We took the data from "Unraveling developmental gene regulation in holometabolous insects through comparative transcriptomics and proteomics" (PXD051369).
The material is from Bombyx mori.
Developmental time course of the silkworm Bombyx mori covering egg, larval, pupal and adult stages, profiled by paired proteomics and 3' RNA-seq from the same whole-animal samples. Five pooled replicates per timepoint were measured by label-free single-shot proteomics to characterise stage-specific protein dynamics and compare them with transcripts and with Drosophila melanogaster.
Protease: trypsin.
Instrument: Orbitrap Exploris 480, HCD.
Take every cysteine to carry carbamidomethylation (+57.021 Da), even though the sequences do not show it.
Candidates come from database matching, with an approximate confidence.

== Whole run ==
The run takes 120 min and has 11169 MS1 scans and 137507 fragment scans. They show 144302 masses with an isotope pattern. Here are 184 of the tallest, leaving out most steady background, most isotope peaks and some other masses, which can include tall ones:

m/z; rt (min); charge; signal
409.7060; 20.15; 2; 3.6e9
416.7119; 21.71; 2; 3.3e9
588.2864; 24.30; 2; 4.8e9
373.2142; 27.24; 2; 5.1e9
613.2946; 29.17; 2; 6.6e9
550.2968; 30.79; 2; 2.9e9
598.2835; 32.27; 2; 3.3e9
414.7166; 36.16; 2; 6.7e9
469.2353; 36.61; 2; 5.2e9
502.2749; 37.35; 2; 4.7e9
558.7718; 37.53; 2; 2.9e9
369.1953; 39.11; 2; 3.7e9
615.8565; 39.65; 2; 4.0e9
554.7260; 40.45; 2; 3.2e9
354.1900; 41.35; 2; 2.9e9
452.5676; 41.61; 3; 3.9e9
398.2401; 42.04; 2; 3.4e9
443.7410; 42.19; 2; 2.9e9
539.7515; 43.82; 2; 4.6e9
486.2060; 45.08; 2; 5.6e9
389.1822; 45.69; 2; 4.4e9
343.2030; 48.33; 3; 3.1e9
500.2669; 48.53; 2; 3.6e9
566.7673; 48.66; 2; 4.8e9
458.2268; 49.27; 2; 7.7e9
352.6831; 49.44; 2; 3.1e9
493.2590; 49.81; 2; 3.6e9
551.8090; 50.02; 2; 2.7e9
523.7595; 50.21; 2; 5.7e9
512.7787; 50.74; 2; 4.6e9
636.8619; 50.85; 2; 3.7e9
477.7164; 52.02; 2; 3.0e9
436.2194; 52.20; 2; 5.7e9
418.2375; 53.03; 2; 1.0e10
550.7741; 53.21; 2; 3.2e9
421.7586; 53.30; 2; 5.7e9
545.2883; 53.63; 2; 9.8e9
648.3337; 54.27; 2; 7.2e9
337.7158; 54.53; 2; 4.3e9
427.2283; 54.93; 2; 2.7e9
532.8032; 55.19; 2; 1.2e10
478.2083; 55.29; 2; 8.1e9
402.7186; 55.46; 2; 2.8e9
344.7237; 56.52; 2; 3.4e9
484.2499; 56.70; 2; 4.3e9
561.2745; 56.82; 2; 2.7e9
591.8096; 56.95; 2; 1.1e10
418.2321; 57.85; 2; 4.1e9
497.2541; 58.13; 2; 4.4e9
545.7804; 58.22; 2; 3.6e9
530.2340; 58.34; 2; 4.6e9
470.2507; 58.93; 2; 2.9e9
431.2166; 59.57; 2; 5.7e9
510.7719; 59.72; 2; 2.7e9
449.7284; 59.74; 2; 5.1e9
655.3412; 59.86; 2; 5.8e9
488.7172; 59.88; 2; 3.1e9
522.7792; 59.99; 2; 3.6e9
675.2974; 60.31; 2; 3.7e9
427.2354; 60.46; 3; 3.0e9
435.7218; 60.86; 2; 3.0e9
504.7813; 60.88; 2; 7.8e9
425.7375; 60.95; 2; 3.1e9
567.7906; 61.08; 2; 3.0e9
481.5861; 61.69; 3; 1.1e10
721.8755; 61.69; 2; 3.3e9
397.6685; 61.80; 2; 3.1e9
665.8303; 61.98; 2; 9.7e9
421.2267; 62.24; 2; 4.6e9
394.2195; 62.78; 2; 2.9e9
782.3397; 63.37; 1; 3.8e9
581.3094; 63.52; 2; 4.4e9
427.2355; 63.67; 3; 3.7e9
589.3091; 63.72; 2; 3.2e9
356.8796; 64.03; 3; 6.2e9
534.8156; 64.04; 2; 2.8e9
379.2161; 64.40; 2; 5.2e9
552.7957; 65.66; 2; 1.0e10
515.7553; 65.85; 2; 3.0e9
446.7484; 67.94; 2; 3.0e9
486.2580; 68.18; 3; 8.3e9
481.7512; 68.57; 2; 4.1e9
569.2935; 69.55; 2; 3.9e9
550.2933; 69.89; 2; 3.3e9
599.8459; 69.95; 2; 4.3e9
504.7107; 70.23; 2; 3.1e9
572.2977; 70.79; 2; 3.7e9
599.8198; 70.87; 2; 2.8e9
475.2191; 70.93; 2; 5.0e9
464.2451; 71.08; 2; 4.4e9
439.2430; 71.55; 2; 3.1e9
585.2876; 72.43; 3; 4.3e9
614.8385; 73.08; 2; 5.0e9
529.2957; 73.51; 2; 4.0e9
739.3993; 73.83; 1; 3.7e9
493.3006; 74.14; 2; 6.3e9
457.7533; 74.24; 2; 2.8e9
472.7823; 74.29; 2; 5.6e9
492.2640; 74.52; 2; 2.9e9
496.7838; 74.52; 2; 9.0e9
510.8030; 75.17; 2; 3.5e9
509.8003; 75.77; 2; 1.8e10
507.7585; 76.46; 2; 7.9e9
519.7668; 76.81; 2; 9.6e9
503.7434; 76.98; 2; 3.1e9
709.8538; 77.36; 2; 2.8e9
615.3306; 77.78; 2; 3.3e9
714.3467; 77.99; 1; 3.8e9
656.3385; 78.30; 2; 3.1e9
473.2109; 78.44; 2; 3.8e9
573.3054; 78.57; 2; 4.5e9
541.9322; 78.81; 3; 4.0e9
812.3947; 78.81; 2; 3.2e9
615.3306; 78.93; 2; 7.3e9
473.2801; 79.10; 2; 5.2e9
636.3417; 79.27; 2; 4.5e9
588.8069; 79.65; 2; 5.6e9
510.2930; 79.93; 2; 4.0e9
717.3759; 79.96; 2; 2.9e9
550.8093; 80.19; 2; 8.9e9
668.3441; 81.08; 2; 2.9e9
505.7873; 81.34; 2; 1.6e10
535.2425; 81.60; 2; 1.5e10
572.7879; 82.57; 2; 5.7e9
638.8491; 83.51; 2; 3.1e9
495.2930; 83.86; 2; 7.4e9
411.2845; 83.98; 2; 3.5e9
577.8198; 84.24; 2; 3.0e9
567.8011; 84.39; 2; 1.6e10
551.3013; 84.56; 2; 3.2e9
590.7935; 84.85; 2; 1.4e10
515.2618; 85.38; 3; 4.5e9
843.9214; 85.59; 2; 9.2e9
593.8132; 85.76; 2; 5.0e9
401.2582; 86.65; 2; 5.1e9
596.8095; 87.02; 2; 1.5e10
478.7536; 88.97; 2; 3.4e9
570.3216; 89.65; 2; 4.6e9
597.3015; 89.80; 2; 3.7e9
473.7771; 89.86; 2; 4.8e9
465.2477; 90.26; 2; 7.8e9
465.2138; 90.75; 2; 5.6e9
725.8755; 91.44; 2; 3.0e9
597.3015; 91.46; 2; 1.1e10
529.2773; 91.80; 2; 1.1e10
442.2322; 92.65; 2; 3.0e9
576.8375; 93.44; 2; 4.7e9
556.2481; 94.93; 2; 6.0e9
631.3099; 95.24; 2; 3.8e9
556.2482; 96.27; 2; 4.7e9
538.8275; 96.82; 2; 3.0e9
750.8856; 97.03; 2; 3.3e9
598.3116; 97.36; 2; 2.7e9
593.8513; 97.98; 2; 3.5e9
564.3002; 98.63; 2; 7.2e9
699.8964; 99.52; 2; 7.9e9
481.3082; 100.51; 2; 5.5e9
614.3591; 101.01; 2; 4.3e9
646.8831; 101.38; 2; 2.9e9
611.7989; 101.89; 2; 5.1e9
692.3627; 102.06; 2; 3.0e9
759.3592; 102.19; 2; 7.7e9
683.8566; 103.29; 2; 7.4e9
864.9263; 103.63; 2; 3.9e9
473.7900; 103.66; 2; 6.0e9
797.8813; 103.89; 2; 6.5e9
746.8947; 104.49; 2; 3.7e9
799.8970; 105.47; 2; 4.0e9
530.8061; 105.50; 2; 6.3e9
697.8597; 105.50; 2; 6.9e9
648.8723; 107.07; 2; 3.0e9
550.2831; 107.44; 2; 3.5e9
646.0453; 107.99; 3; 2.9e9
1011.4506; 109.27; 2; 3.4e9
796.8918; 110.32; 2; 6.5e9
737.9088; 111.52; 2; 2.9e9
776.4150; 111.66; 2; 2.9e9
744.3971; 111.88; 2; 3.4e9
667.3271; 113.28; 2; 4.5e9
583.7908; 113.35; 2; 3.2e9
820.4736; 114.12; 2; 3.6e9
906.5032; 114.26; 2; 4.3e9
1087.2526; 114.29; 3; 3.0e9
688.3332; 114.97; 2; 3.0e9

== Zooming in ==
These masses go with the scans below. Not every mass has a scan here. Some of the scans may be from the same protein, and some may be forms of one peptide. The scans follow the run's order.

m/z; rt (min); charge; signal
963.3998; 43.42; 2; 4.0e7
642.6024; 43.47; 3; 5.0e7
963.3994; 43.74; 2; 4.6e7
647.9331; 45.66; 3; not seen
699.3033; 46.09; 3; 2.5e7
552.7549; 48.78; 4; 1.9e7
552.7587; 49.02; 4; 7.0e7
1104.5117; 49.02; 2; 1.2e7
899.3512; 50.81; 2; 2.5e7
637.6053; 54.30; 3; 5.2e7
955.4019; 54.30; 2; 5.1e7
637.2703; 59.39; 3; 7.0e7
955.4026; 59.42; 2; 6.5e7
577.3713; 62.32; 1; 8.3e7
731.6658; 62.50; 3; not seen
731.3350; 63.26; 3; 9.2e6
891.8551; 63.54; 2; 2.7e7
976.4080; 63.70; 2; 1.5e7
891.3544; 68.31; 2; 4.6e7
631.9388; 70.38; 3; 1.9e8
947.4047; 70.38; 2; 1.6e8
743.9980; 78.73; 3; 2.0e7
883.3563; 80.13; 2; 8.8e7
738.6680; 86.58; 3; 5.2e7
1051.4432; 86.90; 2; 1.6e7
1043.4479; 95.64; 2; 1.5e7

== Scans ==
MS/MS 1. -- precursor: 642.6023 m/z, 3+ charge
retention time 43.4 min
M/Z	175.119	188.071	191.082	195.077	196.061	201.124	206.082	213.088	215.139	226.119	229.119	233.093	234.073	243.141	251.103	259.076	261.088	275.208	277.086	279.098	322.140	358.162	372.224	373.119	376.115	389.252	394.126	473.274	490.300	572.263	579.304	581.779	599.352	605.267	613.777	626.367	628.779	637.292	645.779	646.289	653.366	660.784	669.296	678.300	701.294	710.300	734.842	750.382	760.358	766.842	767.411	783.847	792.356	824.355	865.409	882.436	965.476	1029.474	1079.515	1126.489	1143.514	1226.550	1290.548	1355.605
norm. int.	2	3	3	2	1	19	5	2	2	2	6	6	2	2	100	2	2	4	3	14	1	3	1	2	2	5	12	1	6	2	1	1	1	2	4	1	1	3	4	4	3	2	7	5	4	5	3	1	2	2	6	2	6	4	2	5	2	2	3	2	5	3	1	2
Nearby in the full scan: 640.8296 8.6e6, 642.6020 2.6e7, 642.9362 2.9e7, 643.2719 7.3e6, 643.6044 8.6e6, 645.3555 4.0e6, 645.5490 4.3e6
Candidate: DYDIEM[Oxidation]NM[Oxidation]DNYTNKK
How sure: 99%
Source protein: Sex-specific storage-protein 2 (SP2, P20613)
Annotated peaks: internal-DI-CO = 201.12; internal-DI = 229.12; a2 = 251.10; internal-EM[Oxidation]-H2O = 259.08; b2-H2O = 261.09; y2 = 275.21; internal-EM[Oxidation] = 277.09; b2 = 279.10; internal-DIE = 358.16; y3-NH3 = 372.22; b3-H2O = 376.12; y3 = 389.25; b3 = 394.13; y4-NH3 = 473.27; y4 = 490.30; y9^2+ = 572.26; y10-CH4SO^2+ = 613.78; y10^2+ = 645.78; y5 = 653.37; y11-CH4SO^2+ = 678.30; y11-H2O^2+ = 701.29; y11^2+ = 710.30; y12-CH4SO^2+ = 734.84; y6-NH3 = 750.38; y12^2+ = 766.84; y6 = 767.41; y13-CH4SO^2+ = 792.36; y13^2+ = 824.36; y7-NH3 = 865.41; y7 = 882.44; y8-CH4SO = 965.48; y8 = 1029.47; y9-CH4SO = 1079.52; y9-NH3 = 1126.49; y9 = 1143.51; y10-CH4SO = 1226.55; y10 = 1290.55

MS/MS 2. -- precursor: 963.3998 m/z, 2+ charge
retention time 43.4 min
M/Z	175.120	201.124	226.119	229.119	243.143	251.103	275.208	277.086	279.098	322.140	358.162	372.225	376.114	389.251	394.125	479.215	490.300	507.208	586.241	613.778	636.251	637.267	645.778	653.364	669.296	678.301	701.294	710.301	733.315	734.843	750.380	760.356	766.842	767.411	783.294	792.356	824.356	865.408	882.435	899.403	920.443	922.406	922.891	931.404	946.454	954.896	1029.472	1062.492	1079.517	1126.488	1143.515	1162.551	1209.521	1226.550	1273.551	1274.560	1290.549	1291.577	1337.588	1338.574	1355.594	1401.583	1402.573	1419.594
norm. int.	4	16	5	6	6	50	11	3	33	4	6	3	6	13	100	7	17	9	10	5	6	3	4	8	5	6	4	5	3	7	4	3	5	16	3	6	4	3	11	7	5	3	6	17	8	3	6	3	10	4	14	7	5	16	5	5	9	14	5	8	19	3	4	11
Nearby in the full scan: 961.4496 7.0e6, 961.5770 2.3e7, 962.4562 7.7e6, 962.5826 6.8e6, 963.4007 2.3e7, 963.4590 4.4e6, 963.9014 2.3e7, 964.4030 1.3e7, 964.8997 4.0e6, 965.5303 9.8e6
Same neutral mass as scan 1, at another charge and at about the same time. The peaks in common include scan 1's y7, y8, y9, y10, y10^2+, y11^2+, y12^2+ and y13^2+.
Candidate: DYDIEM[Oxidation]NM[Oxidation]DNYTNKK
How sure: 99%
Source protein: Sex-specific storage-protein 2 (SP2, P20613)
Annotated peaks: internal-DI-CO = 201.12; internal-DI = 229.12; a2 = 251.10; y2 = 275.21; internal-EM[Oxidation] = 277.09; b2 = 279.10; internal-DIE = 358.16; y3-NH3 = 372.23; b3-H2O = 376.11; y3 = 389.25; b3 = 394.13; a4 = 479.22; y4 = 490.30; b4 = 507.21; y10-CH4SO^2+ = 613.78; b5 = 636.25; y10-NH3^2+ = 637.27; y10^2+ = 645.78; y5 = 653.36; y11-CH4SO^2+ = 678.30; y11-H2O^2+ = 701.29; y11^2+ = 710.30; y12-CH4SO^2+ = 734.84; y6-NH3 = 750.38; y12^2+ = 766.84; y6 = 767.41; b6 = 783.29; y13-CH4SO^2+ = 792.36; y13^2+ = 824.36; y7-NH3 = 865.41; y7 = 882.44; prec-CH4SO^2+ = 931.40; prec-NH3^2+ = 954.90; y8 = 1029.47; y9-CH4SO = 1079.52; y9-NH3 = 1126.49; y9 = 1143.52; y10-CH4SO = 1226.55; y10 = 1290.55; y11-CH4SO = 1355.59; y11-H2O = 1401.58; y11-NH3 = 1402.57; y11 = 1419.59

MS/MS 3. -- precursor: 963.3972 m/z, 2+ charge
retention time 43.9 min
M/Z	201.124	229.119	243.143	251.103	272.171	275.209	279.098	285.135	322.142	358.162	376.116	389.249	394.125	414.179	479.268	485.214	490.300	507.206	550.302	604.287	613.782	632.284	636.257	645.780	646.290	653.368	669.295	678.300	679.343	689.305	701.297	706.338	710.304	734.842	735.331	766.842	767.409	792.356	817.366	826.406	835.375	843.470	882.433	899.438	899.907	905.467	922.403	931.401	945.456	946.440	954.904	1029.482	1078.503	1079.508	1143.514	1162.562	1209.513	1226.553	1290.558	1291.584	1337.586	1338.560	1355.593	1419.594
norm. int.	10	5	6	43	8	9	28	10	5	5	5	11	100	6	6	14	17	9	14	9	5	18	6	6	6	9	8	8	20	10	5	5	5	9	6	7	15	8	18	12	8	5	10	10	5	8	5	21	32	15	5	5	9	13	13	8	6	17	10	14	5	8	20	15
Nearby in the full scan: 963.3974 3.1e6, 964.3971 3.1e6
The same precursor as scan 2. Shared peaks include scan 2's y7, y8, y9, y10, y10^2+, y11, y11^2+ and y12^2+.
Candidate: DYDIEM[Oxidation]NM[Oxidation]DNYTNKK
How sure: 99%
Source protein: Sex-specific storage-protein 2 (SP2, P20613)
Annotated peaks: internal-DI-CO = 201.12; internal-DI = 229.12; a2 = 251.10; y2 = 275.21; b2 = 279.10; internal-DIE = 358.16; b3-H2O = 376.12; y3 = 389.25; b3 = 394.13; y4 = 490.30; b4 = 507.21; y10-CH4SO^2+ = 613.78; b5 = 636.26; y10^2+ = 645.78; y5 = 653.37; y11-CH4SO^2+ = 678.30; y11-H2O^2+ = 701.30; y11^2+ = 710.30; y12-CH4SO^2+ = 734.84; y12^2+ = 766.84; y6 = 767.41; y7 = 882.43; prec-CH4SO^2+ = 931.40; y8 = 1029.48; y9 = 1143.51; y10-CH4SO = 1226.55; y10 = 1290.56; y11-CH4SO = 1355.59; y11 = 1419.59

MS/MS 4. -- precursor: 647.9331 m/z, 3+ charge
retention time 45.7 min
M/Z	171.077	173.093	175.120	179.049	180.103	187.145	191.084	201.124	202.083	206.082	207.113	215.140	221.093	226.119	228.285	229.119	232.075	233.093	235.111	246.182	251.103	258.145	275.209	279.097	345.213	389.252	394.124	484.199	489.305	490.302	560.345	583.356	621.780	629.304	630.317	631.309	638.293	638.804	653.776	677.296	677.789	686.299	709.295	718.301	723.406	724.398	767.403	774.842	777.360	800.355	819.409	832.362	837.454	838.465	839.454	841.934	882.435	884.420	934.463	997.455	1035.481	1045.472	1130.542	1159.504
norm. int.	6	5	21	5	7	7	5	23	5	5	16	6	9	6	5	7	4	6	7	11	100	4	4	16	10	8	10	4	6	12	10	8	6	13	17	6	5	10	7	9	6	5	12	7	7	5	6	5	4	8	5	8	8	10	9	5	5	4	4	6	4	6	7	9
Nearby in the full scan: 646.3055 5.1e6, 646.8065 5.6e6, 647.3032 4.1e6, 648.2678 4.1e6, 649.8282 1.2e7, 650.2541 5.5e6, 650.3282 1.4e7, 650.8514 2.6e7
Relative to scan 1, this peptide measures about 15.99 Da heavier. The peaks in common include scan 1's b2, b3, y2, y3, y4, y6 and y7. Moved by the same mass, divided by the ion's charge: scan 1's y8 to 1045.47, y9 to 1159.50, y10^2+ to 653.78, y11^2+ to 718.30, y12^2+ to 774.84.
Candidate: DYDIEM[Oxidation]NM[Dioxidation]DNYTNKK
How sure: 90%
Source protein: Sex-specific storage-protein 2 (SP2, P20613)
Annotated peaks: a2 = 251.10; y2 = 275.21; b2 = 279.10; y3 = 389.25; b3 = 394.12; y4 = 490.30; y10-CH4SO^2+ = 621.78; y10^2+ = 653.78; y11-CH4SO^2+ = 686.30; y11-H2O^2+ = 709.30; y11^2+ = 718.30; y6 = 767.40; y12^2+ = 774.84; y13-CH4SO^2+ = 800.36; y13^2+ = 832.36; y7 = 882.44; y8 = 1045.47; y9 = 1159.50

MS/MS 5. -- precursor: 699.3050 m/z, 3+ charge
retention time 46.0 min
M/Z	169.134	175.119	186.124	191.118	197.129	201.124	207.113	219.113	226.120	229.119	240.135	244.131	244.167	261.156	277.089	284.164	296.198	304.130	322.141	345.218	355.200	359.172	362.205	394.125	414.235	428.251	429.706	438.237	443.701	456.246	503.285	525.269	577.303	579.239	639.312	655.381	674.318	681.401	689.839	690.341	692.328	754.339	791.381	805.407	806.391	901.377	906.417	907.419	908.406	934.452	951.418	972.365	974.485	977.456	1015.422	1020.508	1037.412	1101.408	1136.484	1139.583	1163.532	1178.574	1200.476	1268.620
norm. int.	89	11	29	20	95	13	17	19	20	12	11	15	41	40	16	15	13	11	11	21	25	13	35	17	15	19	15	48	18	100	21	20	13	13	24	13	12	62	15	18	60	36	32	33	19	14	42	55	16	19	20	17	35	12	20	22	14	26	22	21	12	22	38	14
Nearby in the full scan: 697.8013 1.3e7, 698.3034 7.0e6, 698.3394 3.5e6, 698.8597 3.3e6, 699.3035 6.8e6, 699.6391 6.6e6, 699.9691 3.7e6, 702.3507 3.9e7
Candidate: IGKDYDIEM[Oxidation]NM[Oxidation]DNYTNK
How sure: 99%
Source protein: Sex-specific storage-protein 2 (SP2, P20613)
Annotated peaks: y2-NH3 = 244.13; y2 = 261.16; y3 = 362.21; internal-DYD = 394.13; b4 = 414.24; y4 = 525.27; b5 = 577.30; y5 = 639.31; b6-H2O = 674.32; b6 = 692.33; y6 = 754.34; b7 = 805.41; y7 = 901.38; b8 = 934.45; y8-CH4SO = 951.42; y8 = 1015.42

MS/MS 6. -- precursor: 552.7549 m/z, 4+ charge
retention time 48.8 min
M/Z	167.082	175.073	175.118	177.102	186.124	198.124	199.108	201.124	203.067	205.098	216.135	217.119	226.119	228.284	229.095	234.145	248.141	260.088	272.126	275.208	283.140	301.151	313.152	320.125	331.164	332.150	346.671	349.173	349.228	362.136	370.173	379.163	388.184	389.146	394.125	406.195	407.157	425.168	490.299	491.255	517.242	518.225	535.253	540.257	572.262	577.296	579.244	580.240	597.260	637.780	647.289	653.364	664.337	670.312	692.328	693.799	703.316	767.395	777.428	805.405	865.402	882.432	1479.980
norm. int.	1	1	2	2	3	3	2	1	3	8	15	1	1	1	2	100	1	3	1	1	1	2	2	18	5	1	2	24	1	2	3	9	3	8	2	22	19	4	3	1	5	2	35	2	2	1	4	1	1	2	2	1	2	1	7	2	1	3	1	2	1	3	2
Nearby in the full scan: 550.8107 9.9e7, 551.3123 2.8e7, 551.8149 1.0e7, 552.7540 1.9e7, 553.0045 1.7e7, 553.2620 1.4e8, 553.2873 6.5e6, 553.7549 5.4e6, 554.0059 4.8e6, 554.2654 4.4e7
Compared with scan 5, the neutral mass is about 112.10 Da heavier. Shared peaks include that scan's b5, b6 and b7.
Candidate: IGKDYDIEMNM[Oxidation]DNYTNKK
How sure: 75%
Alternatives: IGKDYDIEM[Oxidation]NMDNYTNKK (confidence 15%)
Too few site-determining ions to place the modification firmly.
Source protein: Sex-specific storage-protein 2 (SP2, P20613)
Annotated peaks (top candidate): b4-NH3^2+ = 199.11; y2 = 275.21; b6^2+ = 346.67; y4 = 490.30; y9-CH4SO^2+ = 540.26; y9^2+ = 572.26; b5 = 577.30; y10^2+ = 637.78; y5 = 653.36; b6 = 692.33; y11-NH3^2+ = 693.80; y6 = 767.40; b7 = 805.41; y7-NH3 = 865.40; y7 = 882.43

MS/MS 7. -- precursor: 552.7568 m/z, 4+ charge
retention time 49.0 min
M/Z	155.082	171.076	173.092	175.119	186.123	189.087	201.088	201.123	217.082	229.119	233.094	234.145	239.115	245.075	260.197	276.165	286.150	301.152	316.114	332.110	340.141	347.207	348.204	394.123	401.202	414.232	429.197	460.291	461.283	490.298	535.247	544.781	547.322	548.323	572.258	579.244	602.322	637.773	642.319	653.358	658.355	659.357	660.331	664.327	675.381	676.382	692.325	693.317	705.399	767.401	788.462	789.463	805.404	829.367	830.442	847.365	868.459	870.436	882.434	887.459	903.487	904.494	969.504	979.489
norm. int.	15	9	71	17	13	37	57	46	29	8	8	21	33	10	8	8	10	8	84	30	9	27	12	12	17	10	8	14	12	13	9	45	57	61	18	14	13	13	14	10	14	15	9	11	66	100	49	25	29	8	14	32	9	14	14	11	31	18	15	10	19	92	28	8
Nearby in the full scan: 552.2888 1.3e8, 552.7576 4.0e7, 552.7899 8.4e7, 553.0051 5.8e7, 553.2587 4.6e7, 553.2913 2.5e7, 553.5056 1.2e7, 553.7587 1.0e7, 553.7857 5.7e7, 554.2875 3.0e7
Relative to scan 5, the neutral mass is about 112.10 Da heavier. Shared peaks include scan 5's b4, b6 and b7.
Candidate: IGKDYDIEMNM[Oxidation]DNYTNKK
How sure: 85%
Alternatives: IGKDYDIEM[Oxidation]NMDNYTNKK (confidence 5%)
Too few site-determining ions to place the modification firmly.
Source protein: Sex-specific storage-protein 2 (SP2, P20613)
Annotated peaks (top candidate): b4 = 414.23; y4 = 490.30; y9^2+ = 572.26; y10^2+ = 637.77; y5 = 653.36; a6 = 664.33; b6 = 692.33; y6 = 767.40; b7 = 805.40; y7 = 882.43
Probably co-isolated: AEDIQSIATR (2+), giving y1 = 175.12; b2 = 201.09; y2 = 276.17; b3 = 316.11; b4 = 429.20; y7 = 788.46; y8 = 903.49

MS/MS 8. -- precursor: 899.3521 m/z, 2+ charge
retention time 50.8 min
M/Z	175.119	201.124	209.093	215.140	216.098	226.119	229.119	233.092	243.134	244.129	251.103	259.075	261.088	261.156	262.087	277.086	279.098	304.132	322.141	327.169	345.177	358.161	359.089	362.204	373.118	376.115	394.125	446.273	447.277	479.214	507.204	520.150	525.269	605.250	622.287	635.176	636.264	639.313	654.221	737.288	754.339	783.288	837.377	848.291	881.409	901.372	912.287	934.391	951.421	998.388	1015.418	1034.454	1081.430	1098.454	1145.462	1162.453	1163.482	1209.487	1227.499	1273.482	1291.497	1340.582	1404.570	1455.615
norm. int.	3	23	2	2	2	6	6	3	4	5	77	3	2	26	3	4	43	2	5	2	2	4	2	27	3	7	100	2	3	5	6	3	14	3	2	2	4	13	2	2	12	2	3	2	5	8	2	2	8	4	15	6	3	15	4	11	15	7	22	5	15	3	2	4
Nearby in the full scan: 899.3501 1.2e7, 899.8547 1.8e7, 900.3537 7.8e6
Compared with scan 3, this peptide measures about 128.09 Da lighter. The peaks in common include scan 3's b2, b3 and b4. Shifted by that mass: that scan's y3 to 261.16 (y2 here), y4 to 362.20 (y3 here), y5 to 525.27 (y4 here), y6 to 639.31 (y5 here), y7 to 754.34 (y6 here).
Candidate: DYDIEM[Oxidation]NM[Oxidation]DNYTNK
How sure: 99%
Source protein: Sex-specific storage-protein 2 (SP2, P20613)
Annotated peaks: internal-DI-CO = 201.12; internal-IE-CO = 215.14; internal-TN = 216.10; internal-DI = 229.12; internal-IE = 243.13; y2-NH3 = 244.13; a2 = 251.10; internal-EM[Oxidation]-H2O = 259.08; b2-H2O = 261.09; y2 = 261.16; internal-M[Oxidation]N = 262.09; internal-EM[Oxidation] = 277.09; b2 = 279.10; y3-NH3 = 345.18; internal-DIE = 358.16; y3 = 362.20; b3-H2O = 376.12; b3 = 394.13; a4 = 479.21; b4 = 507.20; y4 = 525.27; y5-NH3 = 622.29; y5 = 639.31; y6 = 754.34; b6 = 783.29; y7-CH4SO = 837.38; y7 = 901.37; y8-CH4SO = 951.42; y8-NH3 = 998.39; y8 = 1015.42; y9-CH4SO = 1098.45; y9 = 1162.45; y10-CH4SO = 1227.50; y10-H2O = 1273.48; y10 = 1291.50; y11-CH4SO = 1340.58; y11 = 1404.57; y12-CH4SO = 1455.62

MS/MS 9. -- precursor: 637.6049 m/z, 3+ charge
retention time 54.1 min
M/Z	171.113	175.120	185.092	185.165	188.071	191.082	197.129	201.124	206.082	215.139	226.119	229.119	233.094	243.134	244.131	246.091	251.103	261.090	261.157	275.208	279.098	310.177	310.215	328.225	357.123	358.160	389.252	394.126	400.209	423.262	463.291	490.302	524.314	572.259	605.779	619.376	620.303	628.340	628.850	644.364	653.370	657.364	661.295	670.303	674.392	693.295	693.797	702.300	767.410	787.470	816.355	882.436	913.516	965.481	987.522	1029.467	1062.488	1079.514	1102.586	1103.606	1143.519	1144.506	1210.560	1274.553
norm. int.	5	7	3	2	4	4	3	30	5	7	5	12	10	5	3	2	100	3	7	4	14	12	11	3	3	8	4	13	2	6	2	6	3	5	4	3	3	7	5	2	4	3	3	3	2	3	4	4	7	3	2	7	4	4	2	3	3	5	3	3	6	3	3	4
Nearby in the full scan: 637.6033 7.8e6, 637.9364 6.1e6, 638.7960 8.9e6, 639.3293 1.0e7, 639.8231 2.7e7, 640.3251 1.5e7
Candidate: DYDIEMNM[Oxidation]DNYTNKK with an M+1 precursor
How sure: 99%
Source protein: Sex-specific storage-protein 2 (SP2, P20613)
Annotated peaks: internal-DI-CO = 201.12; internal-IE-CO = 215.14; internal-DI = 229.12; internal-IE = 243.13; internal-MN = 246.09; a2 = 251.10; b2-H2O = 261.09; y2 = 275.21; b2 = 279.10; internal-DIE = 358.16; y3 = 389.25; b3 = 394.13; y4 = 490.30; y9^2+ = 572.26; y5 = 653.37; y11-CH4SO^2+ = 670.30; y11-H2O^2+ = 693.30; y11-NH3^2+ = 693.80; y11^2+ = 702.30; y6 = 767.41; y13^2+ = 816.36; y7 = 882.44; y8 = 1029.47; y9-CH4SO = 1079.51; y9 = 1143.52; y10-CH4SO = 1210.56; y10 = 1274.55

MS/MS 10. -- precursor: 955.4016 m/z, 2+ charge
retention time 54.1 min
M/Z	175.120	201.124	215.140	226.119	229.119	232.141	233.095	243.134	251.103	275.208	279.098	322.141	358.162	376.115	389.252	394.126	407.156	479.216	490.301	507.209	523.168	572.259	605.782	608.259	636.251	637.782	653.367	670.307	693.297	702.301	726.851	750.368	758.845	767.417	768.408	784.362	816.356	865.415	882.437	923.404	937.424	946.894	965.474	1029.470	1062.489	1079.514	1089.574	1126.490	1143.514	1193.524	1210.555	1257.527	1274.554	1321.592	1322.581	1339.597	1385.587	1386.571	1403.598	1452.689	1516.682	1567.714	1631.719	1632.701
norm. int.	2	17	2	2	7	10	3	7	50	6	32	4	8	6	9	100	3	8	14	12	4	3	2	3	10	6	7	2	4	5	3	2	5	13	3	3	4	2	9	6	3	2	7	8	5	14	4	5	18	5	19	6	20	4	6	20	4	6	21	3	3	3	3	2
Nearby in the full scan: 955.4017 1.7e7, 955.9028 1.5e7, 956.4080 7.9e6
Relative to scan 3, this peptide measures about 15.99 Da lighter. Recurring here: scan 3's b5, y2, y3, y4, y5, y7, y8 and y9. Moved by the same mass, divided by the ion's charge: that scan's y10 to 1274.55, y10^2+ to 637.78, y11 to 1403.60, y11^2+ to 702.30, y12^2+ to 758.85.
Candidate: DYDIEMNM[Oxidation]DNYTNKK
How sure: 99%
Source protein: Sex-specific storage-protein 2 (SP2, P20613)
Annotated peaks: internal-DI-CO = 201.12; internal-IE-CO = 215.14; internal-DI = 229.12; internal-IE = 243.13; a2 = 251.10; y2 = 275.21; b2 = 279.10; internal-DIE = 358.16; b3-H2O = 376.12; y3 = 389.25; b3 = 394.13; a4 = 479.22; y4 = 490.30; b4 = 507.21; y9^2+ = 572.26; y10-CH4SO^2+ = 605.78; a5 = 608.26; b5 = 636.25; y10^2+ = 637.78; y5 = 653.37; y11-CH4SO^2+ = 670.31; y11-H2O^2+ = 693.30; y11^2+ = 702.30; y12^2+ = 758.85; y13-CH4SO^2+ = 784.36; y13^2+ = 816.36; y7-NH3 = 865.42; y7 = 882.44; prec-CH4SO^2+ = 923.40; prec-NH3^2+ = 946.89; y8-CH4SO = 965.47; y8 = 1029.47; y9-CH4SO = 1079.51; y9-NH3 = 1126.49; y9 = 1143.51; y10-CH4SO = 1210.56; y10-NH3 = 1257.53; y10 = 1274.55; y11-CH4SO = 1339.60; y11-H2O = 1385.59; y11-NH3 = 1386.57; y11 = 1403.60; y12-CH4SO = 1452.69; y12 = 1516.68; y13-CH4SO = 1567.71; y13 = 1631.72

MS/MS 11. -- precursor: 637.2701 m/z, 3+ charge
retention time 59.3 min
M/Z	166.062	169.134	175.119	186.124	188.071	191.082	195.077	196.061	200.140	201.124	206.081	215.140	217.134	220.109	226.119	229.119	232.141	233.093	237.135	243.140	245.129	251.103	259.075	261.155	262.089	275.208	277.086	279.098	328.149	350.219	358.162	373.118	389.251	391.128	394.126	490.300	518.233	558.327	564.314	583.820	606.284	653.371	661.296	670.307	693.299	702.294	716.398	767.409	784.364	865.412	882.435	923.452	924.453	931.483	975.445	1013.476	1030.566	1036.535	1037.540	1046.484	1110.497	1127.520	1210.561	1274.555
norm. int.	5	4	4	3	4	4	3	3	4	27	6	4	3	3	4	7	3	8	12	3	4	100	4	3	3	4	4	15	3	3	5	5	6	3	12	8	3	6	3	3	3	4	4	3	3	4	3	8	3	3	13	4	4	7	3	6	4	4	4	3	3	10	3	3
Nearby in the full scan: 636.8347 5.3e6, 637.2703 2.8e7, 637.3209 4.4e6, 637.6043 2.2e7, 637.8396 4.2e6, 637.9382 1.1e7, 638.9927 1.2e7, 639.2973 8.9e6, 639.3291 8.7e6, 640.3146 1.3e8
Same neutral mass as scan 10, at another charge, but 5 min later. A modification may sit on another residue here, which would move the fragments between the two sites. Shared peaks include that scan's b2, b3, y2, y3, y4, y7 and y10.
Candidate: DYDIEM[Oxidation]NMDNYTNKK
How sure: 99%
Source protein: Sex-specific storage-protein 2 (SP2, P20613)
Annotated peaks: internal-DI-CO = 201.12; internal-DI = 229.12; a2 = 251.10; internal-EM[Oxidation]-H2O = 259.08; internal-M[Oxidation]N = 262.09; y2 = 275.21; internal-EM[Oxidation] = 277.09; b2 = 279.10; internal-DIE = 358.16; internal-EM[Oxidation]N-H2O = 373.12; y3 = 389.25; internal-EM[Oxidation]N = 391.13; b3 = 394.13; y4 = 490.30; y11-H2O^2+ = 693.30; y6 = 767.41; y7-NH3 = 865.41; y7 = 882.44; y8 = 1013.48; y9-NH3 = 1110.50; y9 = 1127.52; y10-CH4SO = 1210.56; y10 = 1274.56

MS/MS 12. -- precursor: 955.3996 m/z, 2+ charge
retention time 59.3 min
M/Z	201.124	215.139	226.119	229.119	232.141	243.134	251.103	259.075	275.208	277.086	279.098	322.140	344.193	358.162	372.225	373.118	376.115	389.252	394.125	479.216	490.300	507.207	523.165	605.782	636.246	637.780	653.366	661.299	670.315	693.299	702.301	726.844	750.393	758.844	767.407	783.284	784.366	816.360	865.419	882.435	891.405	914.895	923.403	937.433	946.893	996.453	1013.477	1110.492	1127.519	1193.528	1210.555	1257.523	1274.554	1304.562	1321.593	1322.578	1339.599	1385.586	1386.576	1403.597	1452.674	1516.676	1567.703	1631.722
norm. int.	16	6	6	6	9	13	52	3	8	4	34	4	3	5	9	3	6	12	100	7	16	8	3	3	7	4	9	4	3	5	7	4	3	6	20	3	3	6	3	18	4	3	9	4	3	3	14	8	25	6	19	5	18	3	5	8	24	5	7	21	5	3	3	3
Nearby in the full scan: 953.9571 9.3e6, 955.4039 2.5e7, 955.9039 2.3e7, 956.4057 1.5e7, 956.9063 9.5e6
The same neutral mass as scan 11, in a different charge state and at about the same time. Recurring here: that scan's y2, y3, y4, y6, y7, y8, y9 and y10.
Candidate: DYDIEM[Oxidation]NMDNYTNKK
How sure: 99%
Source protein: Sex-specific storage-protein 2 (SP2, P20613)
Annotated peaks: internal-DI-CO = 201.12; internal-IE-CO = 215.14; internal-DI = 229.12; internal-IE = 243.13; a2 = 251.10; internal-EM[Oxidation]-H2O = 259.08; y2 = 275.21; internal-EM[Oxidation] = 277.09; b2 = 279.10; internal-TNK = 344.19; internal-DIE = 358.16; y3-NH3 = 372.23; b3-H2O = 376.12; y3 = 389.25; b3 = 394.13; a4 = 479.22; y4 = 490.30; b4 = 507.21; y10-CH4SO^2+ = 605.78; y10^2+ = 637.78; y5 = 653.37; y11-H2O^2+ = 693.30; y11^2+ = 702.30; y12-CH4SO^2+ = 726.84; y12^2+ = 758.84; y6 = 767.41; b6 = 783.28; y13^2+ = 816.36; y7 = 882.44; prec-CH4SO^2+ = 923.40; prec-NH3^2+ = 946.89; y8-NH3 = 996.45; y8 = 1013.48; y9-NH3 = 1110.49; y9 = 1127.52; y10-CH4SO = 1210.56; y10-NH3 = 1257.52; y10 = 1274.55; y11-CH4SO = 1339.60; y11-H2O = 1385.59; y11-NH3 = 1386.58; y11 = 1403.60; y12-CH4SO = 1452.67; y12 = 1516.68; y13-CH4SO = 1567.70; y13 = 1631.72

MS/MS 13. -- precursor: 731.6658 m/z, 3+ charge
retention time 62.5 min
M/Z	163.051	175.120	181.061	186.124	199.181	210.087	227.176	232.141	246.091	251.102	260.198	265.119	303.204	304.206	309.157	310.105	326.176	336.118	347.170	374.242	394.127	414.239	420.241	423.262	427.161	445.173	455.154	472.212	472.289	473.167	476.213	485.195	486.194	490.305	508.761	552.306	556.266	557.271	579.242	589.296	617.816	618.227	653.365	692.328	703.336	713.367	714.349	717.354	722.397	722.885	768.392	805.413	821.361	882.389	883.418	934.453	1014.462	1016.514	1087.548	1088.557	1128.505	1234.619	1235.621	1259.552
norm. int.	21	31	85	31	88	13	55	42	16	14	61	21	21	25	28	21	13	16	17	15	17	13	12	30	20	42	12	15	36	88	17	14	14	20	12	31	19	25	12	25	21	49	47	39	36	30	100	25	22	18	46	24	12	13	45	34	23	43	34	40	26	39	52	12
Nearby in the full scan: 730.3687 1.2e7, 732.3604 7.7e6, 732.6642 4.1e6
Compared with scan 7, this peptide measures about 15.02 Da lighter. Shared peaks include that scan's b4, b6, b7, y4 and y5.
Candidate: IGKDYDIEMNMDN[Deamidated]YTNKK
How sure: 99%
Source protein: Sex-specific storage-protein 2 (SP2, P20613)
Annotated peaks: b4 = 414.24; y4-H2O = 472.29; y4 = 490.31; y5 = 653.37; b6 = 692.33; y6 = 768.39; b7 = 805.41; y7 = 883.42; b8 = 934.45; y8 = 1014.46; y9 = 1128.51; y10 = 1259.55

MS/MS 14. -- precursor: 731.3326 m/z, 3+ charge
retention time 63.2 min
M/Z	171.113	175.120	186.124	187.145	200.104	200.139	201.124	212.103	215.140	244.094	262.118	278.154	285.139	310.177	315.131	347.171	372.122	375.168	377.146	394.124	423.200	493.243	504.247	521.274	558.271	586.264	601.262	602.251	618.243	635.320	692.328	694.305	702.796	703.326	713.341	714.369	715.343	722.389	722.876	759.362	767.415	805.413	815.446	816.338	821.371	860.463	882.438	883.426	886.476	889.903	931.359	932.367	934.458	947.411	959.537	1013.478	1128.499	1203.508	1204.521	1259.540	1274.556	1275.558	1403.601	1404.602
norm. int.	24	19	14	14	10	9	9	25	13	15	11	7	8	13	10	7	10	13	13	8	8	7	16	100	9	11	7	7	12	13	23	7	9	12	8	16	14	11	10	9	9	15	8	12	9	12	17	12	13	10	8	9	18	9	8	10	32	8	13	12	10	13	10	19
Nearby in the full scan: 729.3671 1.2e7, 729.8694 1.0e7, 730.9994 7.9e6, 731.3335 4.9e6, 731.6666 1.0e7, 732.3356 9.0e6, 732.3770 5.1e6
Compared with scan 13, the neutral mass is about 1.00 Da lighter. Shared peaks include that scan's b6, b7 and b8. Shifted by that mass: that scan's y7 to 882.44, y8 to 1013.48.
Candidate: IGKDYDIEMNMDNYTNKK
How sure: 90%
Source protein: Sex-specific storage-protein 2 (SP2, P20613)
Annotated peaks: b2 = 171.11; b6 = 692.33; y11^2+ = 694.31; y6 = 767.42; b7 = 805.41; y7 = 882.44; y14^2+ = 889.90; b8 = 934.46; y15^2+ = 947.41; y8 = 1013.48

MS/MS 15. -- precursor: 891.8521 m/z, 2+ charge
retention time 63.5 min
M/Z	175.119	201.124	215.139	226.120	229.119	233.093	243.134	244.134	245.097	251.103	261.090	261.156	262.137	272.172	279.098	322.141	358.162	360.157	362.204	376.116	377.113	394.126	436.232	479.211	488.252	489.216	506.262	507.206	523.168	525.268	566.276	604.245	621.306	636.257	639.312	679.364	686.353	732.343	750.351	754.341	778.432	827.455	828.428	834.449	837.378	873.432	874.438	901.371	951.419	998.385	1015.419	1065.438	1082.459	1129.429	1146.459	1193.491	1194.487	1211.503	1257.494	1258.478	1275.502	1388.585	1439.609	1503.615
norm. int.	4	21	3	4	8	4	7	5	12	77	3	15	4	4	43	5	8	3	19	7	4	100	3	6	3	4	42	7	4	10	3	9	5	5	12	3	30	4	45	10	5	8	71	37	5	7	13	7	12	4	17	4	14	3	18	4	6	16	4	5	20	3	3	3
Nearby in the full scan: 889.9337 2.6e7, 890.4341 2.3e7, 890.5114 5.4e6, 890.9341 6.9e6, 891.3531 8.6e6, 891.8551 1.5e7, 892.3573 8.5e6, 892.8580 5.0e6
Candidate: DYDIEMNM[Oxidation]DNYTNK with an M+1 precursor
How sure: 99%
Source protein: Sex-specific storage-protein 2 (SP2, P20613)
Annotated peaks: internal-DI-CO = 201.12; internal-IE-CO = 215.14; internal-DI = 229.12; internal-IE = 243.13; a2 = 251.10; b2-H2O = 261.09; y2 = 261.16; b2 = 279.10; internal-DIE = 358.16; y3 = 362.20; b3-H2O = 376.12; internal-NM[Oxidation]D = 377.11; b3 = 394.13; b4 = 507.21; y4 = 525.27; y5-H2O = 621.31; b5 = 636.26; y5 = 639.31; y6 = 754.34; y7-CH4SO = 837.38; y7 = 901.37; y8-CH4SO = 951.42; y8-NH3 = 998.39; y8 = 1015.42; y9-CH4SO = 1082.46; y9-NH3 = 1129.43; y9 = 1146.46; y10-CH4SO = 1211.50; y10-H2O = 1257.49; y10-NH3 = 1258.48; y10 = 1275.50; y11 = 1388.59; y12-CH4SO = 1439.61; y12 = 1503.62

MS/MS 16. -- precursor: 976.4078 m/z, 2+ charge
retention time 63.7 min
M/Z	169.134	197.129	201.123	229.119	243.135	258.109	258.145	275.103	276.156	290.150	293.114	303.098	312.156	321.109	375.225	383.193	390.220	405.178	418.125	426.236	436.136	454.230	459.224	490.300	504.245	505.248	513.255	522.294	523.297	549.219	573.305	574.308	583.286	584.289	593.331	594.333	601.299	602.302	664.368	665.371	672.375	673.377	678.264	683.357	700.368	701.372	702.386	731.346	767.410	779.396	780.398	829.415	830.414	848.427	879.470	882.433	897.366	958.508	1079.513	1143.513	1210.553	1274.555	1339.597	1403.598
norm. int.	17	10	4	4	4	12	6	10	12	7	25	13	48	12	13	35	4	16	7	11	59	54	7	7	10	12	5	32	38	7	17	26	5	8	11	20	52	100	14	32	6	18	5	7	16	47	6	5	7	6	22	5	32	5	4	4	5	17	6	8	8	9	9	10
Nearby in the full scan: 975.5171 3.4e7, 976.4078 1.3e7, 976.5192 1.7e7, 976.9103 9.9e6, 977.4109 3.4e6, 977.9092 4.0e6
Compared with scan 1, this peptide measures about 26.02 Da heavier. Shared peaks include scan 1's y4, y6, y7 and y9.
Candidate: [Acetyl]-DYDIEMNM[Oxidation]DNYTNKK
How sure: 65%
Alternatives: anything else (confidence 35%)
Source protein: Sex-specific storage-protein 2 (SP2, P20613), if the peptide is right
Annotated peaks: a2 = 293.11; b2-H2O = 303.10; b2 = 321.11; b3-H2O = 418.13; b3 = 436.14; y4 = 490.30; b4 = 549.22; b5 = 678.26; y6 = 767.41; y7 = 882.43; y9-CH4SO = 1079.51; y9 = 1143.51; y10-CH4SO = 1210.55; y10 = 1274.56; y11-CH4SO = 1339.60; y11 = 1403.60

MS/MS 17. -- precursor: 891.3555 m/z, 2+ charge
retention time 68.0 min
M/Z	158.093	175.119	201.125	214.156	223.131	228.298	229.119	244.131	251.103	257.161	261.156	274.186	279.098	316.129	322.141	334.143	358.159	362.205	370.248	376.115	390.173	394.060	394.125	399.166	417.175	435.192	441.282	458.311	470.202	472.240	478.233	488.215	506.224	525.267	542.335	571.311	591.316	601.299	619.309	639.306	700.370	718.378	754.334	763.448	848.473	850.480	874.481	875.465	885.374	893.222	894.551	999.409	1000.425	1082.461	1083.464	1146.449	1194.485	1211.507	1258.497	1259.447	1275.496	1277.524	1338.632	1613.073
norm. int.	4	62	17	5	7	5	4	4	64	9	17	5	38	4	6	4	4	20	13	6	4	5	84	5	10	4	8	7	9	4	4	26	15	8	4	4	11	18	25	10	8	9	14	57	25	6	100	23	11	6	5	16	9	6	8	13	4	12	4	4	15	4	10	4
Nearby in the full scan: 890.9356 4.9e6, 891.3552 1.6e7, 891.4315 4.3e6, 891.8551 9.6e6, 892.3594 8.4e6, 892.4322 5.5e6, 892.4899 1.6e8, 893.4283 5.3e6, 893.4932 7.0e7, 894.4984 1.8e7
Against scan 8, this peptide measures about 15.99 Da lighter. The peaks in common include that scan's b2, b3, y2, y3, y4, y5 and y6. Moved by the same mass: that scan's y7 to 885.37, y8 to 999.41, y9 to 1146.45, y10 to 1275.50.
Candidate: DYDIEM[Oxidation]NMDNYTNK
How sure: 99%
Source protein: Sex-specific storage-protein 2 (SP2, P20613)
Annotated peaks: y2-NH3 = 244.13; a2 = 251.10; y2 = 261.16; b2 = 279.10; internal-DIE = 358.16; y3 = 362.21; b3-H2O = 376.12; b3 = 394.13; y4 = 525.27; y5 = 639.31; y6 = 754.33; y7 = 885.37; y8 = 999.41; y9-CH4SO = 1082.46; y9-CH4SO 13C = 1083.46; y9 = 1146.45; y10 = 1275.50

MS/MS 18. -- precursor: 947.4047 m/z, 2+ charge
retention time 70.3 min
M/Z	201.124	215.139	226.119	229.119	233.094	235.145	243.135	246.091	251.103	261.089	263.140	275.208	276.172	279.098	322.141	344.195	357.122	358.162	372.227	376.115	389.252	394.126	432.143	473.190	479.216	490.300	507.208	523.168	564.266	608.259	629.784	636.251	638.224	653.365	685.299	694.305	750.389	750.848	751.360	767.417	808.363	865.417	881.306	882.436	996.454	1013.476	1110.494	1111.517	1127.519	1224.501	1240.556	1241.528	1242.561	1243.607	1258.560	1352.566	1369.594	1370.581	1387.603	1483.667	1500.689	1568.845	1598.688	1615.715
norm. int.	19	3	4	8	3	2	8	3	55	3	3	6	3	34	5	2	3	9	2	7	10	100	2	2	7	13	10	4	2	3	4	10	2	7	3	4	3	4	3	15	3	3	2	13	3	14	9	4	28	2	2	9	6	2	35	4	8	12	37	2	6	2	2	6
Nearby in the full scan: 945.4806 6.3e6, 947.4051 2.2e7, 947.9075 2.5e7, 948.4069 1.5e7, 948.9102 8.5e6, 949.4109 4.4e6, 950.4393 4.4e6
Compared with scan 12, the neutral mass is about 15.99 Da lighter. Shared peaks include scan 12's b4, y2, y3, y4, y5, y7, y8 and y9. Moved by the same mass, divided by the ion's charge: that scan's y10 to 1258.56, y10^2+ to 629.78, y11 to 1387.60, y11^2+ to 694.31, y12 to 1500.69.
Candidate: DYDIEMNMDNYTNKK
How sure: 99%
Source protein: Sex-specific storage-protein 2 (SP2, P20613)
Annotated peaks: internal-DI-CO = 201.12; internal-IE-CO = 215.14; internal-DI = 229.12; internal-IE = 243.14; internal-MN = 246.09; a2 = 251.10; b2-H2O = 261.09; y2 = 275.21; b2 = 279.10; internal-TNK = 344.20; internal-DIE = 358.16; y3-NH3 = 372.23; b3-H2O = 376.12; y3 = 389.25; b3 = 394.13; a4 = 479.22; y4 = 490.30; b4 = 507.21; y9^2+ = 564.27; a5 = 608.26; y10^2+ = 629.78; b5 = 636.25; y5 = 653.37; y11-H2O^2+ = 685.30; y11^2+ = 694.31; y12^2+ = 750.85; y13^2+ = 808.36; y7 = 882.44; y8-NH3 = 996.45; y8 = 1013.48; y9-NH3 = 1110.49; y9 = 1127.52; y10-H2O = 1240.56; y10-NH3 = 1241.53; y10 = 1258.56; y11-H2O = 1369.59; y11-NH3 = 1370.58; y11 = 1387.60; y12-NH3 = 1483.67; y12 = 1500.69; y13-NH3 = 1598.69; y13 = 1615.72

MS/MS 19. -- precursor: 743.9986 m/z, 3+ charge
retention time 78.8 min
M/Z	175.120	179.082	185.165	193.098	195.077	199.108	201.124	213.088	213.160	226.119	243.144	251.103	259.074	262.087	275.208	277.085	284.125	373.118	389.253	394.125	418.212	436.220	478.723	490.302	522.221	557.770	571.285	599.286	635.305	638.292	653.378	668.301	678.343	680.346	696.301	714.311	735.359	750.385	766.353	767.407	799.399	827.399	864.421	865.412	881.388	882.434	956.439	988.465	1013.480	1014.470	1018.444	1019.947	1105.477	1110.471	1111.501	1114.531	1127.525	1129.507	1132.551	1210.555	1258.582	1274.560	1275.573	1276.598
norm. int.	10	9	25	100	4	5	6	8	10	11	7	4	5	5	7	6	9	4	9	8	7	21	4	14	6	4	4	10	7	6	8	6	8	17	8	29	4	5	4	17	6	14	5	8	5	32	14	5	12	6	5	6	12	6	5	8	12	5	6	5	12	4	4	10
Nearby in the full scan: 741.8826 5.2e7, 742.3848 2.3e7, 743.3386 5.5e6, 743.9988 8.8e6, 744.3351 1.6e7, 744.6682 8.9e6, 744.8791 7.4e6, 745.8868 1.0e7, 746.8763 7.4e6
Relative to scan 7, the neutral mass is about 21.98 Da heavier. Shared peaks include that scan's y4, y6 and y7. Moved by the same mass: scan 7's b4 to 436.22, b6 to 714.31, b7 to 827.40.
Candidate: IGKDYDIEM[Oxidation]NMDNYTNKK with a sodium ion in place of a proton (+21.982 Da); the site is not settled
How sure: 90%
Source protein: Sex-specific storage-protein 2 (SP2, P20613)
Annotated peaks: y2 = 275.21; y3 = 389.25; b4-H2O = 418.21; b4 = 436.22; b8^2+ = 478.72; y4 = 490.30; a5 = 571.29; b5 = 599.29; b6-H2O = 696.30; b6 = 714.31; y6-NH3 = 750.39; y6 = 767.41; a7 = 799.40; b7 = 827.40; y7-H2O = 864.42; y7-NH3 = 865.41; y7 = 882.43; b8 = 956.44; y8 = 1013.48; y9 = 1127.53; y10-CH4SO = 1210.56; y10 = 1274.56; y10 13C = 1275.57

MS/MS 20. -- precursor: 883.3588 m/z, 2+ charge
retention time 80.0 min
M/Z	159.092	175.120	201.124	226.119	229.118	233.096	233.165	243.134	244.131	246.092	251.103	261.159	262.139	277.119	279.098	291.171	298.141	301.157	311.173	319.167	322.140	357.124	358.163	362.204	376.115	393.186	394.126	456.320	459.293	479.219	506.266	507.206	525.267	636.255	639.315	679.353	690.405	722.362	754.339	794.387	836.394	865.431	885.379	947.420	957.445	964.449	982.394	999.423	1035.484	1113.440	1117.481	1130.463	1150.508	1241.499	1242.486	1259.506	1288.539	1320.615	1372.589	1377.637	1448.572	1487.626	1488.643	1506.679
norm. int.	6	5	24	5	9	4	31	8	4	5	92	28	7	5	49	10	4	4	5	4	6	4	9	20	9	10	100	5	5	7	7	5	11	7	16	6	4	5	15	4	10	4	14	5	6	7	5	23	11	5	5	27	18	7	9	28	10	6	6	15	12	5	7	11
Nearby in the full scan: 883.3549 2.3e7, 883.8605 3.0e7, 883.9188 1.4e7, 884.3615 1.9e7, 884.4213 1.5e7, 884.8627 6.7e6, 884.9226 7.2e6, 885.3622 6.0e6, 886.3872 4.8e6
Relative to scan 17, this peptide measures about 15.99 Da lighter. The peaks in common include that scan's b3, y2, y3, y4, y5, y6, y7 and y8. Moved by the same mass: that scan's y9 to 1130.46, y10 to 1259.51.
Candidate: DYDIEMNMDNYTNK
How sure: 99%
Source protein: Sex-specific storage-protein 2 (SP2, P20613)
Annotated peaks: internal-DI-CO = 201.12; internal-DI = 229.12; internal-IE = 243.13; y2-NH3 = 244.13; internal-MN = 246.09; a2 = 251.10; y2 = 261.16; b2 = 279.10; internal-DIE = 358.16; y3 = 362.20; b3-H2O = 376.12; b3 = 394.13; a4 = 479.22; b4 = 507.21; y4 = 525.27; b5 = 636.26; y5 = 639.32; y6 = 754.34; y7 = 885.38; y8-NH3 = 982.39; y8 = 999.42; y9-NH3 = 1113.44; y9 = 1130.46; y10-H2O = 1241.50; y10-NH3 = 1242.49; y10 = 1259.51; y11 = 1372.59; y12 = 1487.63

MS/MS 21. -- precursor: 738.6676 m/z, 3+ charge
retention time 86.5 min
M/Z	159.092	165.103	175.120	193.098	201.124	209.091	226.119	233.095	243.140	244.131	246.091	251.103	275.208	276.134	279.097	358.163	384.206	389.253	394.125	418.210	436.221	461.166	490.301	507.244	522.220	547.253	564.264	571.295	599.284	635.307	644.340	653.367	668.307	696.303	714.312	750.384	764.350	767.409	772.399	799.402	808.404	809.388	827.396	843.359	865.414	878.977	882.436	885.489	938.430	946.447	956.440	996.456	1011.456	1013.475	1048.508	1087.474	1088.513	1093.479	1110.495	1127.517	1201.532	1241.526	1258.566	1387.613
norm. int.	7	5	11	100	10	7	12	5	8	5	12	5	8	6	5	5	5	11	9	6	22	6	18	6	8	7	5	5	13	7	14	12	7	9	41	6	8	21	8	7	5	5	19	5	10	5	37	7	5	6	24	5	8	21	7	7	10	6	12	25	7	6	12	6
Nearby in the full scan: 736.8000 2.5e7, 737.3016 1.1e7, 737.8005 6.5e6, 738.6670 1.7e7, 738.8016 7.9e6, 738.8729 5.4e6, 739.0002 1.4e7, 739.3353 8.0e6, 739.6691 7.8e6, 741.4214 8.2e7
Candidate: no peptide assigned

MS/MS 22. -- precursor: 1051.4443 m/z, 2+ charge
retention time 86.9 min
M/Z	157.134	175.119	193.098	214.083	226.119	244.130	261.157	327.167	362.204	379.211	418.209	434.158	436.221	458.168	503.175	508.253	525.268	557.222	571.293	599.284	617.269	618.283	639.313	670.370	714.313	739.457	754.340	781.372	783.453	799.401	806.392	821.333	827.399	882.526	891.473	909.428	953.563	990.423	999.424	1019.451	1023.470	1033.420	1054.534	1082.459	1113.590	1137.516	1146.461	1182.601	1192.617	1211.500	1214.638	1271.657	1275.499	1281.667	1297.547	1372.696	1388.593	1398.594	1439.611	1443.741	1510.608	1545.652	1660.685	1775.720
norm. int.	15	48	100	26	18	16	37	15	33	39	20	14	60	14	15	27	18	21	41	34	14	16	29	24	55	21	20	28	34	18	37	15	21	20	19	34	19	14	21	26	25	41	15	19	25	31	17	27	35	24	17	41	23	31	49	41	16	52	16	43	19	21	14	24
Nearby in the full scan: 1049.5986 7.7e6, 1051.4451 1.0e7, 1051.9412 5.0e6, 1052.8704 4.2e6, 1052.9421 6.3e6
Compared with scan 5, the neutral mass is about 5.98 Da heavier. Shared peaks include that scan's y2, y3, y4, y5 and y6.
Candidate: IGKDYDIEM[Oxidation]NMDNYTNK with a sodium ion in place of a proton (+21.982 Da); the site is not settled
How sure: 85%
Alternatives: anything else (confidence 15%)
Source protein: Sex-specific storage-protein 2 (SP2, P20613)
Annotated peaks: y2-NH3 = 244.13; y2 = 261.16; y3 = 362.20; b4-H2O = 418.21; b4 = 436.22; y4 = 525.27; b5 = 599.28; y5 = 639.31; b6 = 714.31; y6 = 754.34; a7 = 799.40; b7 = 827.40; y8 = 999.42; prec-CH4SO^2+ = 1019.45; y9-CH4SO = 1082.46; y9 = 1146.46; y10-CH4SO = 1211.50; y10 = 1275.50; y11 = 1388.59; y12-CH4SO = 1439.61

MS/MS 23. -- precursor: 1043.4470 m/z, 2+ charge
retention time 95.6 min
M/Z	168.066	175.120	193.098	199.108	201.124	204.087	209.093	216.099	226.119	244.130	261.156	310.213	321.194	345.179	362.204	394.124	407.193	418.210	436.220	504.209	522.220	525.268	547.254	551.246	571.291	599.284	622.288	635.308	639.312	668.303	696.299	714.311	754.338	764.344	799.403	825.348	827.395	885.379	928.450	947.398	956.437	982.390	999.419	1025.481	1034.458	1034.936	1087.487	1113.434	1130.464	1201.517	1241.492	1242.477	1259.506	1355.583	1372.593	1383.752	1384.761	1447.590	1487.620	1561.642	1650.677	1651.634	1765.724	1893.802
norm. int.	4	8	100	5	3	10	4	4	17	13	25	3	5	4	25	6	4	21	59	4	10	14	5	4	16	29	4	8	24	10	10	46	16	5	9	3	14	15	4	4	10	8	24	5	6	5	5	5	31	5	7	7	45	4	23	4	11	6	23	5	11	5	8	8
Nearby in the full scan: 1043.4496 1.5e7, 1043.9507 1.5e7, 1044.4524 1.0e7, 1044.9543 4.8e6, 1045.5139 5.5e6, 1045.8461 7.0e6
Candidate: none found

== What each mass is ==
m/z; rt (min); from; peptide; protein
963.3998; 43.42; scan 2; DYDIEM[Oxidation]NM[Oxidation]DNYTNKK; SP2
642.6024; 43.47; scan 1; DYDIEM[Oxidation]NM[Oxidation]DNYTNKK; SP2
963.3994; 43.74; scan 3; DYDIEM[Oxidation]NM[Oxidation]DNYTNKK; SP2
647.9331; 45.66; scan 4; DYDIEM[Oxidation]NM[Dioxidation]DNYTNKK; SP2
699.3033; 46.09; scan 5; IGKDYDIEM[Oxidation]NM[Oxidation]DNYTNK; SP2
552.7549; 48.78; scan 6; IGKDYDIEMNM[Oxidation]DNYTNKK (site uncertain); SP2
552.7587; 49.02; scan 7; IGKDYDIEMNM[Oxidation]DNYTNKK (site uncertain); SP2
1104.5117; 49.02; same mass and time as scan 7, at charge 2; IGKDYDIEMNM[Oxidation]DNYTNKK (site uncertain); SP2
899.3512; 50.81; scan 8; DYDIEM[Oxidation]NM[Oxidation]DNYTNK; SP2
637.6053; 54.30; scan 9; DYDIEMNM[Oxidation]DNYTNKK with an M+1 precursor; SP2
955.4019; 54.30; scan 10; DYDIEMNM[Oxidation]DNYTNKK; SP2
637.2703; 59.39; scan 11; DYDIEM[Oxidation]NMDNYTNKK; SP2
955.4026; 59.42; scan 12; DYDIEM[Oxidation]NMDNYTNKK; SP2
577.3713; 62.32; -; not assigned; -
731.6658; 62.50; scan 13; IGKDYDIEMNMDN[Deamidated]YTNKK; SP2
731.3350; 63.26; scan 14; IGKDYDIEMNMDNYTNKK; SP2
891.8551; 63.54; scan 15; DYDIEMNM[Oxidation]DNYTNK with an M+1 precursor; SP2
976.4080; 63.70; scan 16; [Acetyl]-DYDIEMNM[Oxidation]DNYTNKK (uncertain); SP2, if the peptide is right
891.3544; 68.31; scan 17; DYDIEM[Oxidation]NMDNYTNK; SP2
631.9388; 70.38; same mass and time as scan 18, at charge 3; DYDIEMNMDNYTNKK; SP2
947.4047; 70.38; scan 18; DYDIEMNMDNYTNKK; SP2
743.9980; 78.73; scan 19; IGKDYDIEM[Oxidation]NMDNYTNKK with a sodium ion in place of a proton (+21.982 Da); the site is not settled; SP2
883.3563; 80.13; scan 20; DYDIEMNMDNYTNK; SP2
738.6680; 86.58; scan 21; not assigned; -
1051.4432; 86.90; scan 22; IGKDYDIEM[Oxidation]NMDNYTNK + a sodium ion in place of a proton (+21.982 Da) (site open); SP2
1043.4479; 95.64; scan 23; not assigned; -

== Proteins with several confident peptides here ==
- Scans 1, 2, 3, 4, 5, 6, 7, 8, 9, 10, 11, 12, 13, 14, 15, 17, 18, 19, 20 and 22: 4 peptides of Sex-specific storage-protein 2 (SP2, P20613). These scans cover residues 60-77 of its 704 residues. Scan 16 may belong here too.